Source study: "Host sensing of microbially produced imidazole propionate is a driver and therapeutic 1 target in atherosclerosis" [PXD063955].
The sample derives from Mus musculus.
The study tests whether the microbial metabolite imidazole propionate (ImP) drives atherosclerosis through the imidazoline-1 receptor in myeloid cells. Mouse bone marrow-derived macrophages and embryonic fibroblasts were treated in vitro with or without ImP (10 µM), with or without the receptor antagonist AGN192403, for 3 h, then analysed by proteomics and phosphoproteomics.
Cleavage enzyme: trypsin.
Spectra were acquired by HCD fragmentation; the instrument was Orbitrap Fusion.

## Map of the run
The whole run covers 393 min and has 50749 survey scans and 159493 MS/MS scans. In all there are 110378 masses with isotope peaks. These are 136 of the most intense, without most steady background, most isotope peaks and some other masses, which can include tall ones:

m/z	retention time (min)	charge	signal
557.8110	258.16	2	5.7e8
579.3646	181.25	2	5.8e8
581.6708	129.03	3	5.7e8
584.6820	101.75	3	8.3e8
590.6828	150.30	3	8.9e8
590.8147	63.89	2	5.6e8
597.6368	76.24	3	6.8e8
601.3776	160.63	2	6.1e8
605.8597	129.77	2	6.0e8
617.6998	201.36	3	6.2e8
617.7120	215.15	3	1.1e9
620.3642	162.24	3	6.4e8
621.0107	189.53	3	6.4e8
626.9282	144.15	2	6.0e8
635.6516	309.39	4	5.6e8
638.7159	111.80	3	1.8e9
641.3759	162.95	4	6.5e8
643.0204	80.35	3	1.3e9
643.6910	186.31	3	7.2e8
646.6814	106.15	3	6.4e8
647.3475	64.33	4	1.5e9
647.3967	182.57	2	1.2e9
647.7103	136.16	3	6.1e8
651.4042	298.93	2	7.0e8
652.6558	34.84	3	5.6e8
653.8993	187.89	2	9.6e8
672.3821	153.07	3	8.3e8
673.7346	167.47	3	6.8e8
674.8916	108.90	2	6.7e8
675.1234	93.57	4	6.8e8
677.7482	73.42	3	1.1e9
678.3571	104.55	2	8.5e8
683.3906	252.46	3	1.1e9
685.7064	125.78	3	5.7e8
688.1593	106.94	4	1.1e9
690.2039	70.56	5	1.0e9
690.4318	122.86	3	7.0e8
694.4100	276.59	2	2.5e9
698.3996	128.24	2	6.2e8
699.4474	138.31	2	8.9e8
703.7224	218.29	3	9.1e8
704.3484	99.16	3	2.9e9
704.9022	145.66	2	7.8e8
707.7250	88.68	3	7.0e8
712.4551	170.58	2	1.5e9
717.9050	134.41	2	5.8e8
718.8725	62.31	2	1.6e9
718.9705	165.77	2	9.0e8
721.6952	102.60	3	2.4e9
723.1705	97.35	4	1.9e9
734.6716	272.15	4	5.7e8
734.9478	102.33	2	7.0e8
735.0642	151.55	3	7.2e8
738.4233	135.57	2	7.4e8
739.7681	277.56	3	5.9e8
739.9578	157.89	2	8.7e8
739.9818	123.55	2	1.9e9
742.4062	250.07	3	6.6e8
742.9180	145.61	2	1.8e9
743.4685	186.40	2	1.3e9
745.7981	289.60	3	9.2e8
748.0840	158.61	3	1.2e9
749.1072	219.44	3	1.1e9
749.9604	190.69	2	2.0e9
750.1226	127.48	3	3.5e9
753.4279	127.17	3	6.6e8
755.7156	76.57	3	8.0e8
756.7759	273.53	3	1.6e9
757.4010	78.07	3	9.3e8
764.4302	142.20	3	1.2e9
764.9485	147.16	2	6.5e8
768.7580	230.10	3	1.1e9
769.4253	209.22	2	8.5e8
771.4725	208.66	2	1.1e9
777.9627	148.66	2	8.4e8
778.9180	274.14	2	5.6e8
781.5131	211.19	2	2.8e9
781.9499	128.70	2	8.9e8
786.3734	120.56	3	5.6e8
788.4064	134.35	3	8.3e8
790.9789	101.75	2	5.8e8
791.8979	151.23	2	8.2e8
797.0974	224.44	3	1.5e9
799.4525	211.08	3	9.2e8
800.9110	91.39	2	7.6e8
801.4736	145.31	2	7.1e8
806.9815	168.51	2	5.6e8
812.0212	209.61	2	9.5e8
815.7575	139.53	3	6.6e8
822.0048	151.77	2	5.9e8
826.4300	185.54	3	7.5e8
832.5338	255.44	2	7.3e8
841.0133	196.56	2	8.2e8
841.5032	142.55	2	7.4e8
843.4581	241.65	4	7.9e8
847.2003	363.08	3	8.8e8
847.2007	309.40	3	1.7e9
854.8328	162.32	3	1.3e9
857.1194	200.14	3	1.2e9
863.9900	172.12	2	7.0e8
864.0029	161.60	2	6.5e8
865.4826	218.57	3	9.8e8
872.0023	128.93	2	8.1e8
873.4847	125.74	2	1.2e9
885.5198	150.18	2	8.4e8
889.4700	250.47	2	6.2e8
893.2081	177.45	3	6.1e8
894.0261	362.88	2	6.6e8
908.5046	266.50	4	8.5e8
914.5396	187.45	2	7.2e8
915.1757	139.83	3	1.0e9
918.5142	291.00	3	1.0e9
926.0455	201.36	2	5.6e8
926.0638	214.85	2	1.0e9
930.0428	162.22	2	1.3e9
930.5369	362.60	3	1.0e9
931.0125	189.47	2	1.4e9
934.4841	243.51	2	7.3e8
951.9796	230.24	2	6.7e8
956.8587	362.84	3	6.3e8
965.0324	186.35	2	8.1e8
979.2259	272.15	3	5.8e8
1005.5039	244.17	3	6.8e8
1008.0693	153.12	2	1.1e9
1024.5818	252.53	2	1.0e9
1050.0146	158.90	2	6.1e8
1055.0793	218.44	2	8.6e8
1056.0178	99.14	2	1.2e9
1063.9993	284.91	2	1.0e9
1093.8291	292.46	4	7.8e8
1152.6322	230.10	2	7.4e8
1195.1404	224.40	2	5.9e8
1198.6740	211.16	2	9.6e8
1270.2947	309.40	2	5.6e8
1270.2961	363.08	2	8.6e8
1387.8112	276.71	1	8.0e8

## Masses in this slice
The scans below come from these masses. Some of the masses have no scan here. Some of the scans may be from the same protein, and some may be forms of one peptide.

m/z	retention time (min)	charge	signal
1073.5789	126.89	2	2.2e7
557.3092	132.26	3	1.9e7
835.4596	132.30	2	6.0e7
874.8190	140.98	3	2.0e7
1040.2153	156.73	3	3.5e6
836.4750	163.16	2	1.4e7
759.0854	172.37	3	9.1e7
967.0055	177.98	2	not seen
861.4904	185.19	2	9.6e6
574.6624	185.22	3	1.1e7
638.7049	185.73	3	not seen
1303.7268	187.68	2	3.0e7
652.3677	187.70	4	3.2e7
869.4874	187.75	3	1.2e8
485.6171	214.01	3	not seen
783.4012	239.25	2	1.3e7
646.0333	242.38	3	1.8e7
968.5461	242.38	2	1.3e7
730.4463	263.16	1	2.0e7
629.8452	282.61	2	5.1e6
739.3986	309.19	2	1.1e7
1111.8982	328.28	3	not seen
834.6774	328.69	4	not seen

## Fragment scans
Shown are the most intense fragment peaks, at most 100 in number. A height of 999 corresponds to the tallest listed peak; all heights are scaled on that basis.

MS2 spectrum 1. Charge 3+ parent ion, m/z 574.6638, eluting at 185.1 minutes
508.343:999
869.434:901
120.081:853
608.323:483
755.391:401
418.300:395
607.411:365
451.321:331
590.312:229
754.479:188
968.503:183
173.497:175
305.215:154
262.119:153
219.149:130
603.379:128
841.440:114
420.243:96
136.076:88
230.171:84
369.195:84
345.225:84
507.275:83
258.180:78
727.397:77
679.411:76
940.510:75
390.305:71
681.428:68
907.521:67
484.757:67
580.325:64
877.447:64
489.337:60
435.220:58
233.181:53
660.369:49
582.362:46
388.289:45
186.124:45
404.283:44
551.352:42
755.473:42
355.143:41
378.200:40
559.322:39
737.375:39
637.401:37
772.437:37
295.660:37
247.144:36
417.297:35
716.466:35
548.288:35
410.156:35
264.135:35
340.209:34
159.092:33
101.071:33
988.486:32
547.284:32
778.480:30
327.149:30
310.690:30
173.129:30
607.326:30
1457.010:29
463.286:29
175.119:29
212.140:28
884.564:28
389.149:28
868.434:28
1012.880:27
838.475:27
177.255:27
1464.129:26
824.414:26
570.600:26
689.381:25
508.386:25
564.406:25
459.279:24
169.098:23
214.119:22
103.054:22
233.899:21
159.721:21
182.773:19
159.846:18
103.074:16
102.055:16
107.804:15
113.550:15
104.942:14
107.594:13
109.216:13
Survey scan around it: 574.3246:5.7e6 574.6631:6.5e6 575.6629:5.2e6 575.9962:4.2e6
Leading candidate: [TMTpro]-DSTFNVFVGK[TMTpro]
ID confidence: 0.99
From: Peptidyl-prolyl cis-trans isomerase FKBP9 (Fkbp9, Q9Z247)
Fragment ions: y1+ = 451.321; y2+ = 508.343; y3+ = 607.411; y4+ = 754.479; b1+ = 420.243; b2+ = 507.275; b3+ = 608.323; b4+ = 755.391; b5+ = 869.434; b6+ = 968.503; b3-H2O+ = 590.312; b4-H2O+ = 737.375; a3+ = 580.325; a4+ = 727.397; a5+ = 841.440; a6+ = 940.510; internal NV-CO = 186.124; internal NV = 214.119; internal VF-CO = 219.149; internal VF = 247.144; internal FN = 262.119; Imm-F = 120.081; tag ion = 305.215
Probably mixed in: [TMTpro]-IANLQTDLSDGLR (3+, m/z 573.99): y1+ = 175.119; y3+ = 345.225; b2+ = 489.337; y5+ = 547.284; b3+ = 603.379; y6+ = 660.369; b4+ = 716.466

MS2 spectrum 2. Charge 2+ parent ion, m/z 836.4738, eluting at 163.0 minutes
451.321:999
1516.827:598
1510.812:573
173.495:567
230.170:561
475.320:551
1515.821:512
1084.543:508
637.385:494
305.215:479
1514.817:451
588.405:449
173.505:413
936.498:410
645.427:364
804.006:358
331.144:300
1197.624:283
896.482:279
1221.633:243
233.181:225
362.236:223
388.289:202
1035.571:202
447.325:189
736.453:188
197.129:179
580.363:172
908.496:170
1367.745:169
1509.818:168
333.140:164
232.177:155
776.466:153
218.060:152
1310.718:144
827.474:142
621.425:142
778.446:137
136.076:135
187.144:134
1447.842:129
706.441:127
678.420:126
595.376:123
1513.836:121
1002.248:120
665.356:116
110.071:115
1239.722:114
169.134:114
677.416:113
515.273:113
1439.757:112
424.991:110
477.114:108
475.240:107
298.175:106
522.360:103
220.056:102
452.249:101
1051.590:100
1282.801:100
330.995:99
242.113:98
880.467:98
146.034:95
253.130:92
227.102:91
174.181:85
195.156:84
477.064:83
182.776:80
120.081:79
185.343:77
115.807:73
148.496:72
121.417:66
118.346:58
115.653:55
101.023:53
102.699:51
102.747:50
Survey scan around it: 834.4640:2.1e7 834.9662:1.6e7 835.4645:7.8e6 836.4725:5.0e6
Leading candidate: [TMTpro]-GLLGMC[Carbamidomethyl]VGEK[TMTpro]
ID confidence: 0.99
From: Peptidyl-prolyl cis-trans isomerase FKBP9 (Fkbp9, Q9Z247)
Fragment ions: y1+ = 451.321; y2+ = 580.363; y3+ = 637.385; y4+ = 736.453; y5+ = 896.482; y7+ = 1084.543; y8+ = 1197.624; y9+ = 1310.718; b1+ = 362.236; b2+ = 475.320; b3+ = 588.405; b4+ = 645.427; b5+ = 776.466; b6+ = 936.498; b7+ = 1035.571; b9+ = 1221.633; a2+ = 447.325; p-H2O++ = 827.474; tag ion = 305.215

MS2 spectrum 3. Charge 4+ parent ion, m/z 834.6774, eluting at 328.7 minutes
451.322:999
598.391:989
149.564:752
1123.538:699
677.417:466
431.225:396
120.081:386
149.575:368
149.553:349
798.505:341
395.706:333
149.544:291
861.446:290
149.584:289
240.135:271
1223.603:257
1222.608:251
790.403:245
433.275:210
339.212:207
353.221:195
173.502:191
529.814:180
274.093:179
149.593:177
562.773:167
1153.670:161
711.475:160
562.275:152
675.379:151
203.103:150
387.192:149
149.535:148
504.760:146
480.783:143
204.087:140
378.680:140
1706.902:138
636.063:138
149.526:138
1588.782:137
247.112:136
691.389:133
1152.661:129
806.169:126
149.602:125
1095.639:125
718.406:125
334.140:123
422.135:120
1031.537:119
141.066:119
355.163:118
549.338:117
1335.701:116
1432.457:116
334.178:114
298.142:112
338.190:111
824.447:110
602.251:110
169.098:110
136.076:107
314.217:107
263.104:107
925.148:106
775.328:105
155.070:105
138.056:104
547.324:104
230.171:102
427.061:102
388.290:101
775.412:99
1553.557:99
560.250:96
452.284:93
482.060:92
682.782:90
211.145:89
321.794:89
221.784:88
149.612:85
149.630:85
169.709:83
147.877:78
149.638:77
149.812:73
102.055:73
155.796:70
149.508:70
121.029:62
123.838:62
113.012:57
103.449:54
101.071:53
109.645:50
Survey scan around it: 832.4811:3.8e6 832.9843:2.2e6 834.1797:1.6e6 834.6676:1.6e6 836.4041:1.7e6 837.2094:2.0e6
Leading candidate: [TMTpro]-QNQDAFDVIITDSSDPMGPAESLFK[TMTpro] as its M+2 isotope
ID confidence: 0.99
From: Spermidine synthase (Srm, Q64674)
Fragment ions: y1+ = 451.322; y2+ = 598.391; y3+ = 711.475; y4+ = 798.505; y7+ = 1095.639; y8+ = 1152.661; b1+ = 433.275; b2+ = 547.324; b3+ = 675.379; b4+ = 790.403; b5+ = 861.446; b7+ = 1123.538; b8+ = 1222.608; b9+ = 1335.701; internal PAE = 298.142; internal DAF = 334.140; internal GPAE = 355.163; Imm-Q = 101.071; Imm-E = 102.055; Imm-F = 120.081; y8+ M+1 = 1153.670; b8+ M+1 = 1223.603

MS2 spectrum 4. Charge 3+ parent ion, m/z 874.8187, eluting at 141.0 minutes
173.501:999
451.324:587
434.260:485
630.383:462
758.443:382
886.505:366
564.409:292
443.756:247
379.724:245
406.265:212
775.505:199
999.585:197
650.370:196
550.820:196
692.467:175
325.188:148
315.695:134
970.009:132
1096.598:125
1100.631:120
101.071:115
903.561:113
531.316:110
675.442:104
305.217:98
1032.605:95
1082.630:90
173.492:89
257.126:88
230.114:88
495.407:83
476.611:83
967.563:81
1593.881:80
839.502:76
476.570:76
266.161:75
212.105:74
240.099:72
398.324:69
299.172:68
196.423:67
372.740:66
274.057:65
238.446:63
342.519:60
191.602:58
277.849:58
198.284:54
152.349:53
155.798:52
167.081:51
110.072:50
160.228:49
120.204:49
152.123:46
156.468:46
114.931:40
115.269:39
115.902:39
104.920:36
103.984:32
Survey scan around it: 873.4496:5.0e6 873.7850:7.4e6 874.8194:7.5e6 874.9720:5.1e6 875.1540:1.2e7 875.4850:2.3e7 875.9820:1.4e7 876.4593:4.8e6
Leading candidate: [TMTpro]-EPVQQLTQAQVEQM[Oxidation]QLK[TMTpro]
ID confidence: 0.99
From: Spermidine synthase (Srm, Q64674)
Fragment ions: y1+ = 451.324; y2+ = 564.409; y3+ = 692.467; y4+ = 839.502; y5+ = 967.563; y6+ = 1096.598; b1+ = 434.260; b2+ = 531.316; b3+ = 630.383; b4+ = 758.443; b5+ = 886.505; b6+ = 999.585; b7+ = 1100.631; y3-NH3+ = 675.442; y4-CH4SO+ = 775.505; y5-CH4SO+ = 903.561; y6-CH4SO+ = 1032.605; b7-H2O+ = 1082.630; a1+ = 406.265; internal TQ-H2O = 212.105; internal TQ = 230.114; internal QQ = 257.126; internal AQV = 299.172; internal PVQ = 325.188; Imm-Q = 101.071; tag ion = 305.217

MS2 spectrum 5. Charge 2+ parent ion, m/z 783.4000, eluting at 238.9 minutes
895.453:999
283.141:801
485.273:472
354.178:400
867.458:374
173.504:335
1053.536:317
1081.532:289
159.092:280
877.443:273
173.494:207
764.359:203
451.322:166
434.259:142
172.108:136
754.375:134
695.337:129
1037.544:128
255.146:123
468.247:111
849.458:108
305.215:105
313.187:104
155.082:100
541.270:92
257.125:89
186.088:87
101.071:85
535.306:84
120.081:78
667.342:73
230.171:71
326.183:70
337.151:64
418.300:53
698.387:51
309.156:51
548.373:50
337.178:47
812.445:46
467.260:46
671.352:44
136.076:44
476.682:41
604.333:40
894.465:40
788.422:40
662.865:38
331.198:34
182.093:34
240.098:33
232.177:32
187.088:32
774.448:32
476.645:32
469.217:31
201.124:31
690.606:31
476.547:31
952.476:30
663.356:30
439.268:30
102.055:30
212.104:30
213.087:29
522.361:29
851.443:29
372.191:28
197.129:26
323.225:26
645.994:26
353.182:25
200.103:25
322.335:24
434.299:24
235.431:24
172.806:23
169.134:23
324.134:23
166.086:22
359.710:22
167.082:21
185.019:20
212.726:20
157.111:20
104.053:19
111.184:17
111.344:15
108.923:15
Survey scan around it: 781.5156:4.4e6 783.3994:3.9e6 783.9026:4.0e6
Leading candidate: [TMTpro]-ETC[Carbamidomethyl]SLWPGQAL
ID confidence: 0.99
From: Spermidine synthase (Srm, Q64674)
Fragment ions: y3+ = 331.198; y5+ = 485.273; y6+ = 671.352; b1+ = 434.259; b2+ = 535.306; b3+ = 695.337; b5+ = 895.453; b6+ = 1081.532; y3-H2O+ = 313.187; y5-NH3+ = 468.247; b4-H2O+ = 764.359; b5-H2O+ = 877.443; a3+ = 667.342; a5+ = 867.458; a6+ = 1053.536; internal GQA = 257.125; internal PGQ = 283.141; internal PGQA = 354.178; Imm-Q = 101.071; Imm-E = 102.055; Imm-W = 159.092; tag ion = 305.215

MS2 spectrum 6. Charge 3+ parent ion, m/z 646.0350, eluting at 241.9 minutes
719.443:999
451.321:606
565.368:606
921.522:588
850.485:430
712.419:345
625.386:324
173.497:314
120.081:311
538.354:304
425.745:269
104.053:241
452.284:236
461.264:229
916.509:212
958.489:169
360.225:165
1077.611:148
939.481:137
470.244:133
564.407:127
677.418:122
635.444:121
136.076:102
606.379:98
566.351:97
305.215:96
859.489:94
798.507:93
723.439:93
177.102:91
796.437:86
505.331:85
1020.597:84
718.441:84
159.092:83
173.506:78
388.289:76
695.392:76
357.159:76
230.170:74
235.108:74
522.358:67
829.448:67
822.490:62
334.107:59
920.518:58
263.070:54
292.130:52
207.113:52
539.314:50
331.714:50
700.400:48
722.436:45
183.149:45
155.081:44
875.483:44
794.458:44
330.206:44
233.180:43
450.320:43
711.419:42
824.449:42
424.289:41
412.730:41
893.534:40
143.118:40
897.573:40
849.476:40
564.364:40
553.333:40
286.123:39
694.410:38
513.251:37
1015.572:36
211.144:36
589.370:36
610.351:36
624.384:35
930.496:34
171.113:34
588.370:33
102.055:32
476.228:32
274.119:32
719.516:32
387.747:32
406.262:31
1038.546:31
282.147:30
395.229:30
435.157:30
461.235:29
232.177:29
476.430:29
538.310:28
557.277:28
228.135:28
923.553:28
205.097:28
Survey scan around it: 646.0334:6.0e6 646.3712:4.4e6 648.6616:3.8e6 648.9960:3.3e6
Leading candidate: [TMTpro]-FLPGMAVGFSSSK[TMTpro]
ID confidence: 0.99
From: Spermidine synthase (Srm, Q64674)
Fragment ions: y1+ = 451.321; y2+ = 538.354; y3+ = 625.386; y4+ = 712.419; y5+ = 859.489; y6+ = 916.509; y7+ = 1015.572; b1+ = 452.284; b2+ = 565.368; b4+ = 719.443; b5+ = 850.485; b6+ = 921.522; b7+ = 1020.597; b8+ = 1077.611; y4-H2O+ = 694.410; y4-NH3+ = 695.392; a1+ = 424.289; a5+ = 822.490; internal AV-CO = 143.118; internal PG = 155.081; internal AV = 171.113; internal GF-CO = 177.102; internal LP-CO = 183.149; internal GF = 205.097; internal FS-CO = 207.113; internal LP = 211.144; internal AVG = 228.135; internal FS = 235.108; internal GFS-H2O = 274.119; internal PGM = 286.123; internal GFS = 292.130; internal PGMA = 357.159; internal PGMAVG = 513.251; Imm-M = 104.053; Imm-F = 120.081; tag ion = 305.215

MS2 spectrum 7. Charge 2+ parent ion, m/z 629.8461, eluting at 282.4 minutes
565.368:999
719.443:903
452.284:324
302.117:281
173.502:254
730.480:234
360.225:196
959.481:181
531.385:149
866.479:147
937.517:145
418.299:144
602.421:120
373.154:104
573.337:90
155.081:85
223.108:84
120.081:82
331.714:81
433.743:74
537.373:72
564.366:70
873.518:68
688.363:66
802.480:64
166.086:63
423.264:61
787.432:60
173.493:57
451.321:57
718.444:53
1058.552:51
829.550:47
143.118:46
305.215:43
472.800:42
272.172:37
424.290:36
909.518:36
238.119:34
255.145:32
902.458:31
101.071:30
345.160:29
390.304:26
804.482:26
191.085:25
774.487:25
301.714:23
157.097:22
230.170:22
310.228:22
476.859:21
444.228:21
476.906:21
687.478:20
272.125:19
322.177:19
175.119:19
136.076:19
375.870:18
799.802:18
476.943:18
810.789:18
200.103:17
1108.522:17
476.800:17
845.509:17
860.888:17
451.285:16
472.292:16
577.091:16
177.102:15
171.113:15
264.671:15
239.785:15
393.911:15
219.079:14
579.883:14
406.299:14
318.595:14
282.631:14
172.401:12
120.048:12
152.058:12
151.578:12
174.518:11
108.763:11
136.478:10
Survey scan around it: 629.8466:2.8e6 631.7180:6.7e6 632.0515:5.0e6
Compared with scan 6, the neutral mass is about 677.41 Da lighter. Shared peaks include scan 6's b1+, b2+ and b4+.
Leading candidate: [TMTpro]-FLPGM[Oxidation]AVGF
ID confidence: 0.99
From: Spermidine synthase (Srm, Q64674)
Fragment ions: y1+ = 166.086; y2+ = 223.108; y3+ = 322.177; b1+ = 452.284; b2+ = 565.368; b4+ = 719.443; b5+ = 866.479; b6+ = 937.517; b5-CH4SO+ = 802.480; b6-CH4SO+ = 873.518; a1+ = 424.290; a2+ = 537.373; a6+ = 909.518; internal AV-CO = 143.118; internal PG = 155.081; internal VG = 157.097; internal AV = 171.113; internal M[Oxidation]A-CO = 191.085; internal M[Oxidation]A = 219.079; internal PGM[Oxidation] = 302.117; internal PGM[Oxidation]A = 373.154; Imm-F = 120.081; tag ion = 305.215

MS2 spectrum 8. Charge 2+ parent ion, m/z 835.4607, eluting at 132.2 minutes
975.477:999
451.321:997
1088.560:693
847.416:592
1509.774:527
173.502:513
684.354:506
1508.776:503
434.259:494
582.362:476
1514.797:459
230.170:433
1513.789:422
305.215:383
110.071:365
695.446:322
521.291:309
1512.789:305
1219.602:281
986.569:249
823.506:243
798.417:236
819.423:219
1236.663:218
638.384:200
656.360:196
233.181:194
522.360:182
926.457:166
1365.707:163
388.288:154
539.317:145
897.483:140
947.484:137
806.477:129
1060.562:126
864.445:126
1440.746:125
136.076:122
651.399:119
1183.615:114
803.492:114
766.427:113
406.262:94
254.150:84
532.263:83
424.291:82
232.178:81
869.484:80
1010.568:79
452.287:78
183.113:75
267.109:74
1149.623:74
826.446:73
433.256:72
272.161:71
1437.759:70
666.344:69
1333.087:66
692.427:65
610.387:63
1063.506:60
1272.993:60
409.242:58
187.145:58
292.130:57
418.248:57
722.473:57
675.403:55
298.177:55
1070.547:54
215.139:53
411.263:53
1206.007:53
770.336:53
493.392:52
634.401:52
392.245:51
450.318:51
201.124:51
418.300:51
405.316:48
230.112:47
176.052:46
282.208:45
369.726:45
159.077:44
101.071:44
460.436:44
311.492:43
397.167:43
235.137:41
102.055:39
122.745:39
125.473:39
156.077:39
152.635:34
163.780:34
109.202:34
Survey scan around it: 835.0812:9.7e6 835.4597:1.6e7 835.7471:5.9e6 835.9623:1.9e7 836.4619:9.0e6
Leading candidate: [TMTpro]-ESYYQLMK[TMTpro]
ID confidence: 0.99
From: Spermidine synthase (Srm, Q64674)
Fragment ions: y1+ = 451.321; y2+ = 582.362; y3+ = 695.446; y4+ = 823.506; y5+ = 986.569; y6+ = 1149.623; y7+ = 1236.663; b1+ = 434.259; b2+ = 521.291; b3+ = 684.354; b4+ = 847.416; b5+ = 975.477; b6+ = 1088.560; b7+ = 1219.602; y4-NH3+ = 806.477; b3-H2O+ = 666.344; b6-H2O+ = 1070.547; a1+ = 406.262; a3+ = 656.360; a4+ = 819.423; a5+ = 947.484; a6+ = 1060.562; internal YQ = 292.130; Imm-Q = 101.071; Imm-E = 102.055; Imm-Y = 136.076; tag ion = 305.215

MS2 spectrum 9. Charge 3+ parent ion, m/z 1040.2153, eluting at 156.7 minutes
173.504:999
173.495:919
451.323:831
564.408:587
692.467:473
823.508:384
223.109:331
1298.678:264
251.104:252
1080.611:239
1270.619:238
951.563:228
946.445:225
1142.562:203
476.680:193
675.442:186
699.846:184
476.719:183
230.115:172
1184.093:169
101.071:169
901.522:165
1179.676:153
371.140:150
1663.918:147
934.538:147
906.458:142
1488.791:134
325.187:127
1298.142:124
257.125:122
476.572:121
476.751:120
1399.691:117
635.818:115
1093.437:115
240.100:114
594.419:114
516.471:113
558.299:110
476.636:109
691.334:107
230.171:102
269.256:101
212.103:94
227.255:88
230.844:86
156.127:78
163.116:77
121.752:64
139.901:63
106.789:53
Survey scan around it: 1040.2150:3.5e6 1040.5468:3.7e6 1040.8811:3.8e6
Compared with scan 4, the neutral mass is about 496.19 Da heavier. The peaks in common include scan 4's y1+, y2+ and y3+.
Leading candidate: NPSTNFREPVQQLTQAQVEQMQLK[TMTpro]
ID confidence: 0.99
From: Spermidine synthase (Srm, Q64674)
Fragment ions: y1+ = 451.323; y2+ = 564.408; y3+ = 692.467; y4+ = 823.508; y5+ = 951.563; y6+ = 1080.611; y7+ = 1179.676; b2+ = 212.103; b8+ = 946.445; b10+ = 1142.562; b11+ = 1270.619; b11++ = 635.818; b12++ = 699.846; b16++ = 906.458; y3-NH3+ = 675.442; y5-NH3+ = 934.538; b12-NH3++ = 691.334; internal TQ = 230.115; internal QQ = 257.125; internal PVQ = 325.187; Imm-Q = 101.071

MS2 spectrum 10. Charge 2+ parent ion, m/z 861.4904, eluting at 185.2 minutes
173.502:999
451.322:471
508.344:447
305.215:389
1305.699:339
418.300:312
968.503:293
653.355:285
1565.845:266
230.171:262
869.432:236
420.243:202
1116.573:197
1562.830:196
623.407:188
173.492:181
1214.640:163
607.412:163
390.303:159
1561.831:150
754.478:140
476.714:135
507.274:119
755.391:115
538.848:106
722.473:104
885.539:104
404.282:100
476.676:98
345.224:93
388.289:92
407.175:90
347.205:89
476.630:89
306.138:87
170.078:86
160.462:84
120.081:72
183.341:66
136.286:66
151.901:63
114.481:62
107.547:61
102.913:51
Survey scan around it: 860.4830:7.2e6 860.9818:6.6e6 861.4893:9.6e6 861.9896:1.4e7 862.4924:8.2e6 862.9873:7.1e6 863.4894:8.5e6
Same neutral mass as scan 1, in a different charge state and at about the same time. Shared peaks include that scan's b2+, b4+, b5+, b6+, y1+, y2+, y3+ and y4+.
Leading candidate: [TMTpro]-DSTFNVFVGK[TMTpro]
ID confidence: 0.99
From: Peptidyl-prolyl cis-trans isomerase FKBP9 (Fkbp9, Q9Z247)
Fragment ions: y1+ = 451.322; y2+ = 508.344; y3+ = 607.412; y4+ = 754.478; b1+ = 420.243; b2+ = 507.274; b4+ = 755.391; b5+ = 869.432; b6+ = 968.503; b8+ = 1214.640; Imm-F = 120.081; tag ion = 305.215

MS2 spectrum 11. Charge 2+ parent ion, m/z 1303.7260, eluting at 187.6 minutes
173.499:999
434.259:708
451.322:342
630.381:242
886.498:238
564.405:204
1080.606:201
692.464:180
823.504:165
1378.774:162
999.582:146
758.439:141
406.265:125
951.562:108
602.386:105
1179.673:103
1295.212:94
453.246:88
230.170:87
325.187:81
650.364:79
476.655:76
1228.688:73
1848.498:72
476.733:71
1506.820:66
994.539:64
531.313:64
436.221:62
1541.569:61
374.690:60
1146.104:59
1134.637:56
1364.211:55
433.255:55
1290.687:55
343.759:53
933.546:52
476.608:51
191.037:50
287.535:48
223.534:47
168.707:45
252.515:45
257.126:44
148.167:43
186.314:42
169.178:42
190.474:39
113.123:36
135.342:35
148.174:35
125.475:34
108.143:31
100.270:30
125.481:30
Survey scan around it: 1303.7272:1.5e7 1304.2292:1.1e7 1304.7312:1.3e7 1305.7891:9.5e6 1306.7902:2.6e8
Relative to scan 4, this peptide measures about 16.00 Da lighter. Recurring here: scan 4's b2+, b3+, b4+, b5+, b6+, y1+, y2+ and y3+. Moved by the same mass: that scan's y4+ to 823.504, y5+ to 951.562, y6+ to 1080.606.
Leading candidate: [TMTpro]-EPVQQLTQAQVEQMQLK[TMTpro]
ID confidence: 0.99
From: Spermidine synthase (Srm, Q64674)
Fragment ions: y1+ = 451.322; y2+ = 564.405; y3+ = 692.464; y4+ = 823.504; y5+ = 951.562; y6+ = 1080.606; y7+ = 1179.673; y9+ = 1378.774; y10+ = 1506.820; b1+ = 434.259; b2+ = 531.313; b3+ = 630.381; b4+ = 758.439; b5+ = 886.498; b6+ = 999.582; b8+ = 1228.688; a1+ = 406.265; a3+ = 602.386; p-NH3++ = 1295.212; internal QQ = 257.126; internal PVQ = 325.187; internal PVQQ = 453.246

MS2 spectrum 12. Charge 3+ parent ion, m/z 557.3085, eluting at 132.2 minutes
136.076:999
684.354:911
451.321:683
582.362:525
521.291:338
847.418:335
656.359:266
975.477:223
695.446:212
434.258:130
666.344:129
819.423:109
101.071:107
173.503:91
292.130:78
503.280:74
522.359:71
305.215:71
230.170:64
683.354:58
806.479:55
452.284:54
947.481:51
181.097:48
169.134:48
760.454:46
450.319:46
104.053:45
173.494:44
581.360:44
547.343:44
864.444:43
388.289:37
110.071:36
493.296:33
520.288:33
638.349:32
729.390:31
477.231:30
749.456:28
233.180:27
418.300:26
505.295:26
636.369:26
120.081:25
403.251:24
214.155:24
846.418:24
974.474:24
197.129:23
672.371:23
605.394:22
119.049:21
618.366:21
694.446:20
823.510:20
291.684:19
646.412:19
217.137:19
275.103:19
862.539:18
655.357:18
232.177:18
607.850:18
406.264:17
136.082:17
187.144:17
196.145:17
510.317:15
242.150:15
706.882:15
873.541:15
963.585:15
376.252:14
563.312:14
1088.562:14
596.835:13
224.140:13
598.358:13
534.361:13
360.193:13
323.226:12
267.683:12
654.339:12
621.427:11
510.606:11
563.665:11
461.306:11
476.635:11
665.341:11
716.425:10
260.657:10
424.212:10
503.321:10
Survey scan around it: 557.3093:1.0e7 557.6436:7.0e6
Same neutral mass as scan 8, at another charge and at about the same time. The peaks in common include scan 8's b3+, b4+, b5+, b6+, y1+, y2+, y3+ and y4+.
Leading candidate: [TMTpro]-ESYYQLMK[TMTpro]
ID confidence: 0.99
From: Spermidine synthase (Srm, Q64674)
Fragment ions: y1+ = 451.321; y2+ = 582.362; y2++ = 291.684; y3+ = 695.446; y4+ = 823.510; b1+ = 434.258; b2+ = 521.291; b3+ = 684.354; b4+ = 847.418; b5+ = 975.477; b6+ = 1088.562; y4-NH3+ = 806.479; b2-H2O+ = 503.280; b3-H2O+ = 666.344; a1+ = 406.264; a2+ = 493.296; a3+ = 656.359; a4+ = 819.423; a5+ = 947.481; internal QL-CO = 214.155; internal QL = 242.150; internal YQ = 292.130; Imm-Q = 101.071; Imm-M = 104.053; Imm-Y = 136.076; tag ion = 305.215

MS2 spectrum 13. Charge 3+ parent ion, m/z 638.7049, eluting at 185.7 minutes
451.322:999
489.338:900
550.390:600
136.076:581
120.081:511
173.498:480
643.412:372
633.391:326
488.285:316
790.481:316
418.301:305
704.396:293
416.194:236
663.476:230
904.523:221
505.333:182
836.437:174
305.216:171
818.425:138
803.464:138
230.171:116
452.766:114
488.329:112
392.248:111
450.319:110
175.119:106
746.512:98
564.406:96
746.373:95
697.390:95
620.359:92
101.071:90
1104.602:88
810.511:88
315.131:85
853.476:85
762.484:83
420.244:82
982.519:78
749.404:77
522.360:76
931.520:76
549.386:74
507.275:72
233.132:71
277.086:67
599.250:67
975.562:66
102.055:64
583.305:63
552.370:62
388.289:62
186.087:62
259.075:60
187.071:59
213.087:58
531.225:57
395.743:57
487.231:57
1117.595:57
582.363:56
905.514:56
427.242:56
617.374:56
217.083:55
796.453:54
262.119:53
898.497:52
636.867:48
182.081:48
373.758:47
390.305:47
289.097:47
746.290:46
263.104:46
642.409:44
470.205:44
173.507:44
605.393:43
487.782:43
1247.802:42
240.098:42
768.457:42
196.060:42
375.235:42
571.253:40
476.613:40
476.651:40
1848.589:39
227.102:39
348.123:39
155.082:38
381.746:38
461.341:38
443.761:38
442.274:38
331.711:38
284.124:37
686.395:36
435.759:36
Leading candidate: [TMTpro]-LAPGFNAEM[Oxidation]IVK[TMTpro]
ID confidence: 0.99
From: Peptidyl-prolyl cis-trans isomerase FKBP9 (Fkbp9, Q9Z247)
Fragment ions: y1+ = 451.322; y2+ = 550.390; y3+ = 663.476; y4+ = 810.511; b1+ = 418.301; b2+ = 489.338; b4+ = 643.412; b5+ = 790.481; b6+ = 904.523; b7+ = 975.562; b8+ = 1104.602; y4-CH4SO+ = 746.512; a1+ = 390.305; a2+ = 461.341; a5+ = 762.484; p-CH4SO+++ = 617.374; internal PG = 155.082; internal NA = 186.087; internal EM[Oxidation]-H2O = 259.075; internal FN = 262.119; internal EM[Oxidation] = 277.086; internal NAE = 315.131; internal AEM[Oxidation] = 348.123; internal PGFN = 416.194; internal PGFNA = 487.231; Imm-E = 102.055; Imm-F = 120.081; tag ion = 305.216

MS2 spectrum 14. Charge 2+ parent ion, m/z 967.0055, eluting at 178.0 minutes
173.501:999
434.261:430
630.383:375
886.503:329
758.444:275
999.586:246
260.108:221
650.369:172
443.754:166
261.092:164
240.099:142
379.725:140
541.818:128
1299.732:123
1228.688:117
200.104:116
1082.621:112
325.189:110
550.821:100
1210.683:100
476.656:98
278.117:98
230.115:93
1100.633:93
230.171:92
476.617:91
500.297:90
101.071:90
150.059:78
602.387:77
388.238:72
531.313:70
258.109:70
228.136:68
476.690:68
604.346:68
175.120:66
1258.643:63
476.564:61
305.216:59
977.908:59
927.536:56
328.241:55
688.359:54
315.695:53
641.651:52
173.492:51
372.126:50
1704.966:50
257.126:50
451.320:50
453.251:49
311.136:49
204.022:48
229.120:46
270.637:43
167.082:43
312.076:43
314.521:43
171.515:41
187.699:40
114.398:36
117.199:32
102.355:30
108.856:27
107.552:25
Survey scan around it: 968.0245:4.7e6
Relative to scan 11, the neutral mass is about 673.44 Da lighter. The peaks in common include that scan's b1+, b2+, b3+, b4+, b5+, b6+ and b8+. Moved by the same mass: scan 11's y4+ to 150.059 (y1+ here), y5+ to 278.117 (y2+ here).
Leading candidate: [TMTpro]-EPVQQLTQAQVEQM
ID confidence: 0.99
From: Spermidine synthase (Srm, Q64674)
Fragment ions: y1+ = 150.059; y2+ = 278.117; b1+ = 434.261; b2+ = 531.313; b3+ = 630.383; b4+ = 758.444; b5+ = 886.503; b6+ = 999.586; b7+ = 1100.633; b8+ = 1228.688; b9+ = 1299.732; y2-H2O+ = 260.108; y2-NH3+ = 261.092; b7-H2O+ = 1082.621; b8-H2O+ = 1210.683; a3+ = 602.387; internal PVQ = 325.189; internal PVQQ = 453.251; Imm-Q = 101.071; tag ion = 305.216

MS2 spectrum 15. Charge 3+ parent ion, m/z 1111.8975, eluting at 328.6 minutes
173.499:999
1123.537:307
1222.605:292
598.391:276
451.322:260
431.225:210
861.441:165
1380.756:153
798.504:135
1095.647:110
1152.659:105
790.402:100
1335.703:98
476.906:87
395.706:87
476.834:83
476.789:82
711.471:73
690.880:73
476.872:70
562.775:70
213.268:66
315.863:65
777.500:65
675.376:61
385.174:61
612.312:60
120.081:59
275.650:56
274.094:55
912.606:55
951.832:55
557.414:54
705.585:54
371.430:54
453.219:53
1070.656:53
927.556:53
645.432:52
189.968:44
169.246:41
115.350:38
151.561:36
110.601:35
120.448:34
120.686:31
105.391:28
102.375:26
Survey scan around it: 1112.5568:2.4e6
Leading candidate: [TMTpro]-QNQDAFDVIITDSSDPMGPAESLFK[TMTpro]
ID confidence: 0.99
From: Spermidine synthase (Srm, Q64674)
Fragment ions: y1+ = 451.322; y2+ = 598.391; y3+ = 711.471; y4+ = 798.504; y5+ = 927.556; y7+ = 1095.647; y8+ = 1152.659; y10+ = 1380.756; y10++ = 690.880; b3+ = 675.376; b4+ = 790.402; b5+ = 861.441; b7+ = 1123.537; b8+ = 1222.605; b9+ = 1335.703; internal PAES = 385.174; Imm-F = 120.081

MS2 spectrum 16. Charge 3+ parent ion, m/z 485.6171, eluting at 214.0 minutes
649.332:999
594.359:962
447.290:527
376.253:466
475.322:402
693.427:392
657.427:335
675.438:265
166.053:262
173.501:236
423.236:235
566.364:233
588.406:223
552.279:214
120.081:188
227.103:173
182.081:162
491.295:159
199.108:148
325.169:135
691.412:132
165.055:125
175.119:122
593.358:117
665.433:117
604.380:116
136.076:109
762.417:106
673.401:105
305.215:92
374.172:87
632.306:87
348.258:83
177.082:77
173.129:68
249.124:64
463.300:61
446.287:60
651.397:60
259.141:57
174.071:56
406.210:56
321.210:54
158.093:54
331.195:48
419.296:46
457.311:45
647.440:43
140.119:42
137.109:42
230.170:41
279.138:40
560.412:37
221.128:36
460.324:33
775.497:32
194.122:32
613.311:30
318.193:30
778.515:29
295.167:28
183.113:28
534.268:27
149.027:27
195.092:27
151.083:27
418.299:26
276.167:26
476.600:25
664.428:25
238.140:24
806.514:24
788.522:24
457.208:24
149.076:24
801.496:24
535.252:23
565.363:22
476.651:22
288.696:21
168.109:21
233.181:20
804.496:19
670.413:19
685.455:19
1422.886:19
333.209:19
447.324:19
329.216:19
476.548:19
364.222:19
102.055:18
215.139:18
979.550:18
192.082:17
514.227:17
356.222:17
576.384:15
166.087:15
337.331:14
Leading candidate: [TMTpro]-AAFVLPEFTR
ID confidence: 0.99
From: Spermidine synthase (Srm, Q64674)
Fragment ions: y1+ = 175.119; y2+ = 276.167; y3+ = 423.236; y4+ = 552.279; y5+ = 649.332; y5++ = 325.169; y6+ = 762.417; b1+ = 376.253; b2+ = 447.290; b3+ = 594.359; b4+ = 693.427; b5+ = 806.514; y1-NH3+ = 158.093; y2-NH3+ = 259.141; y3-NH3+ = 406.210; y4-H2O+ = 534.268; y4-NH3+ = 535.252; y5-NH3+ = 632.306; a1+ = 348.258; a2+ = 419.296; a3+ = 566.364; a4+ = 665.433; a5+ = 778.515; internal PE-CO = 199.108; internal FT-CO = 221.128; internal PE = 227.103; internal FT = 249.124; internal PEF = 374.172; Imm-E = 102.055; Imm-F = 120.081; tag ion = 305.215

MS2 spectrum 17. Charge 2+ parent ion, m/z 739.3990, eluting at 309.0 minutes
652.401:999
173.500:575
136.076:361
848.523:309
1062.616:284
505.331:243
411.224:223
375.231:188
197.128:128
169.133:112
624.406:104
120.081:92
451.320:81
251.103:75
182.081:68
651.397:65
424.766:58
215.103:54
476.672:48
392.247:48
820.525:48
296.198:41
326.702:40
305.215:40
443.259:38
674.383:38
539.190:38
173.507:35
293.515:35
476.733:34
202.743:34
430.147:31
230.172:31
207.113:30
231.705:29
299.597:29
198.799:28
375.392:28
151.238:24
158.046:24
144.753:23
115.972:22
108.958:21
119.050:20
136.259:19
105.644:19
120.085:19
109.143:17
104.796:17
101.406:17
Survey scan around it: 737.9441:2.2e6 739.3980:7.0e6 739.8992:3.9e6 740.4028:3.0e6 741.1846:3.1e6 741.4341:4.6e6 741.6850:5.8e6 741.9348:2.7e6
Leading candidate: [TMTpro]-SLFPVVDYAY
ID confidence: 0.99
From: Spermidine synthase (Srm, Q64674)
Fragment ions: y1+ = 182.081; b1+ = 392.247; b2+ = 505.331; b3+ = 652.401; b5+ = 848.523; b7+ = 1062.616; a3+ = 624.406; a5+ = 820.525; internal PV-CO = 169.133; internal PV = 197.128; internal VD = 215.103; internal PVV = 296.198; internal PVVD = 411.224; Imm-F = 120.081; Imm-Y = 136.076; tag ion = 305.215

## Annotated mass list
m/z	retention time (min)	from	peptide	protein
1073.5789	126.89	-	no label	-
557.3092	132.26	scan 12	[TMTpro]-ESYYQLMK[TMTpro]	Srm
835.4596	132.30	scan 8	[TMTpro]-ESYYQLMK[TMTpro]	Srm
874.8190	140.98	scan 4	[TMTpro]-EPVQQLTQAQVEQM[Oxidation]QLK[TMTpro]	Srm
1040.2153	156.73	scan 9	NPSTNFREPVQQLTQAQVEQMQLK[TMTpro]	Srm
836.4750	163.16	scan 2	[TMTpro]-GLLGMC[Carbamidomethyl]VGEK[TMTpro]	Fkbp9
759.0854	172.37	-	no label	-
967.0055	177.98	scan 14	[TMTpro]-EPVQQLTQAQVEQM	Srm
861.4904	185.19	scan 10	[TMTpro]-DSTFNVFVGK[TMTpro]	Fkbp9
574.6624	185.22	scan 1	[TMTpro]-DSTFNVFVGK[TMTpro]	Fkbp9
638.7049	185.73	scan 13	[TMTpro]-LAPGFNAEM[Oxidation]IVK[TMTpro]	Fkbp9
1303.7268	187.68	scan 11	[TMTpro]-EPVQQLTQAQVEQMQLK[TMTpro]	Srm
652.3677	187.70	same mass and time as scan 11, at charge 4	[TMTpro]-EPVQQLTQAQVEQMQLK[TMTpro]	Srm
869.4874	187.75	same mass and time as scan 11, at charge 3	[TMTpro]-EPVQQLTQAQVEQMQLK[TMTpro]	Srm
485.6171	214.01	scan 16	[TMTpro]-AAFVLPEFTR	Srm
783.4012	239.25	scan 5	[TMTpro]-ETC[Carbamidomethyl]SLWPGQAL	Srm
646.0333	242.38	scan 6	[TMTpro]-FLPGMAVGFSSSK[TMTpro]	Srm
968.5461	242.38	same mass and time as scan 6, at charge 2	[TMTpro]-FLPGMAVGFSSSK[TMTpro]	Srm
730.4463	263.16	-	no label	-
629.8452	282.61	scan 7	[TMTpro]-FLPGM[Oxidation]AVGF	Srm
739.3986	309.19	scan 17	[TMTpro]-SLFPVVDYAY	Srm
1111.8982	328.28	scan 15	[TMTpro]-QNQDAFDVIITDSSDPMGPAESLFK[TMTpro]	Srm
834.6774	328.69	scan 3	[TMTpro]-QNQDAFDVIITDSSDPMGPAESLFK[TMTpro] as its M+2 isotope	Srm

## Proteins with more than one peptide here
- Scans 1, 2, 10 and 13: 3 peptides of Peptidyl-prolyl cis-trans isomerase FKBP9 (Fkbp9, Q9Z247). These scans cover residues 78-87, 209-218 and 528-539 of its 570 residues.
- Scans 3, 4, 5, 6, 7, 8, 9, 11, 12, 14, 15, 16 and 17: 10 peptides of Spermidine synthase (Srm, Q64674). These scans cover residues 23-33, 136-148, 162-194, 226-235, 254-277 and 286-295 of its 302 residues.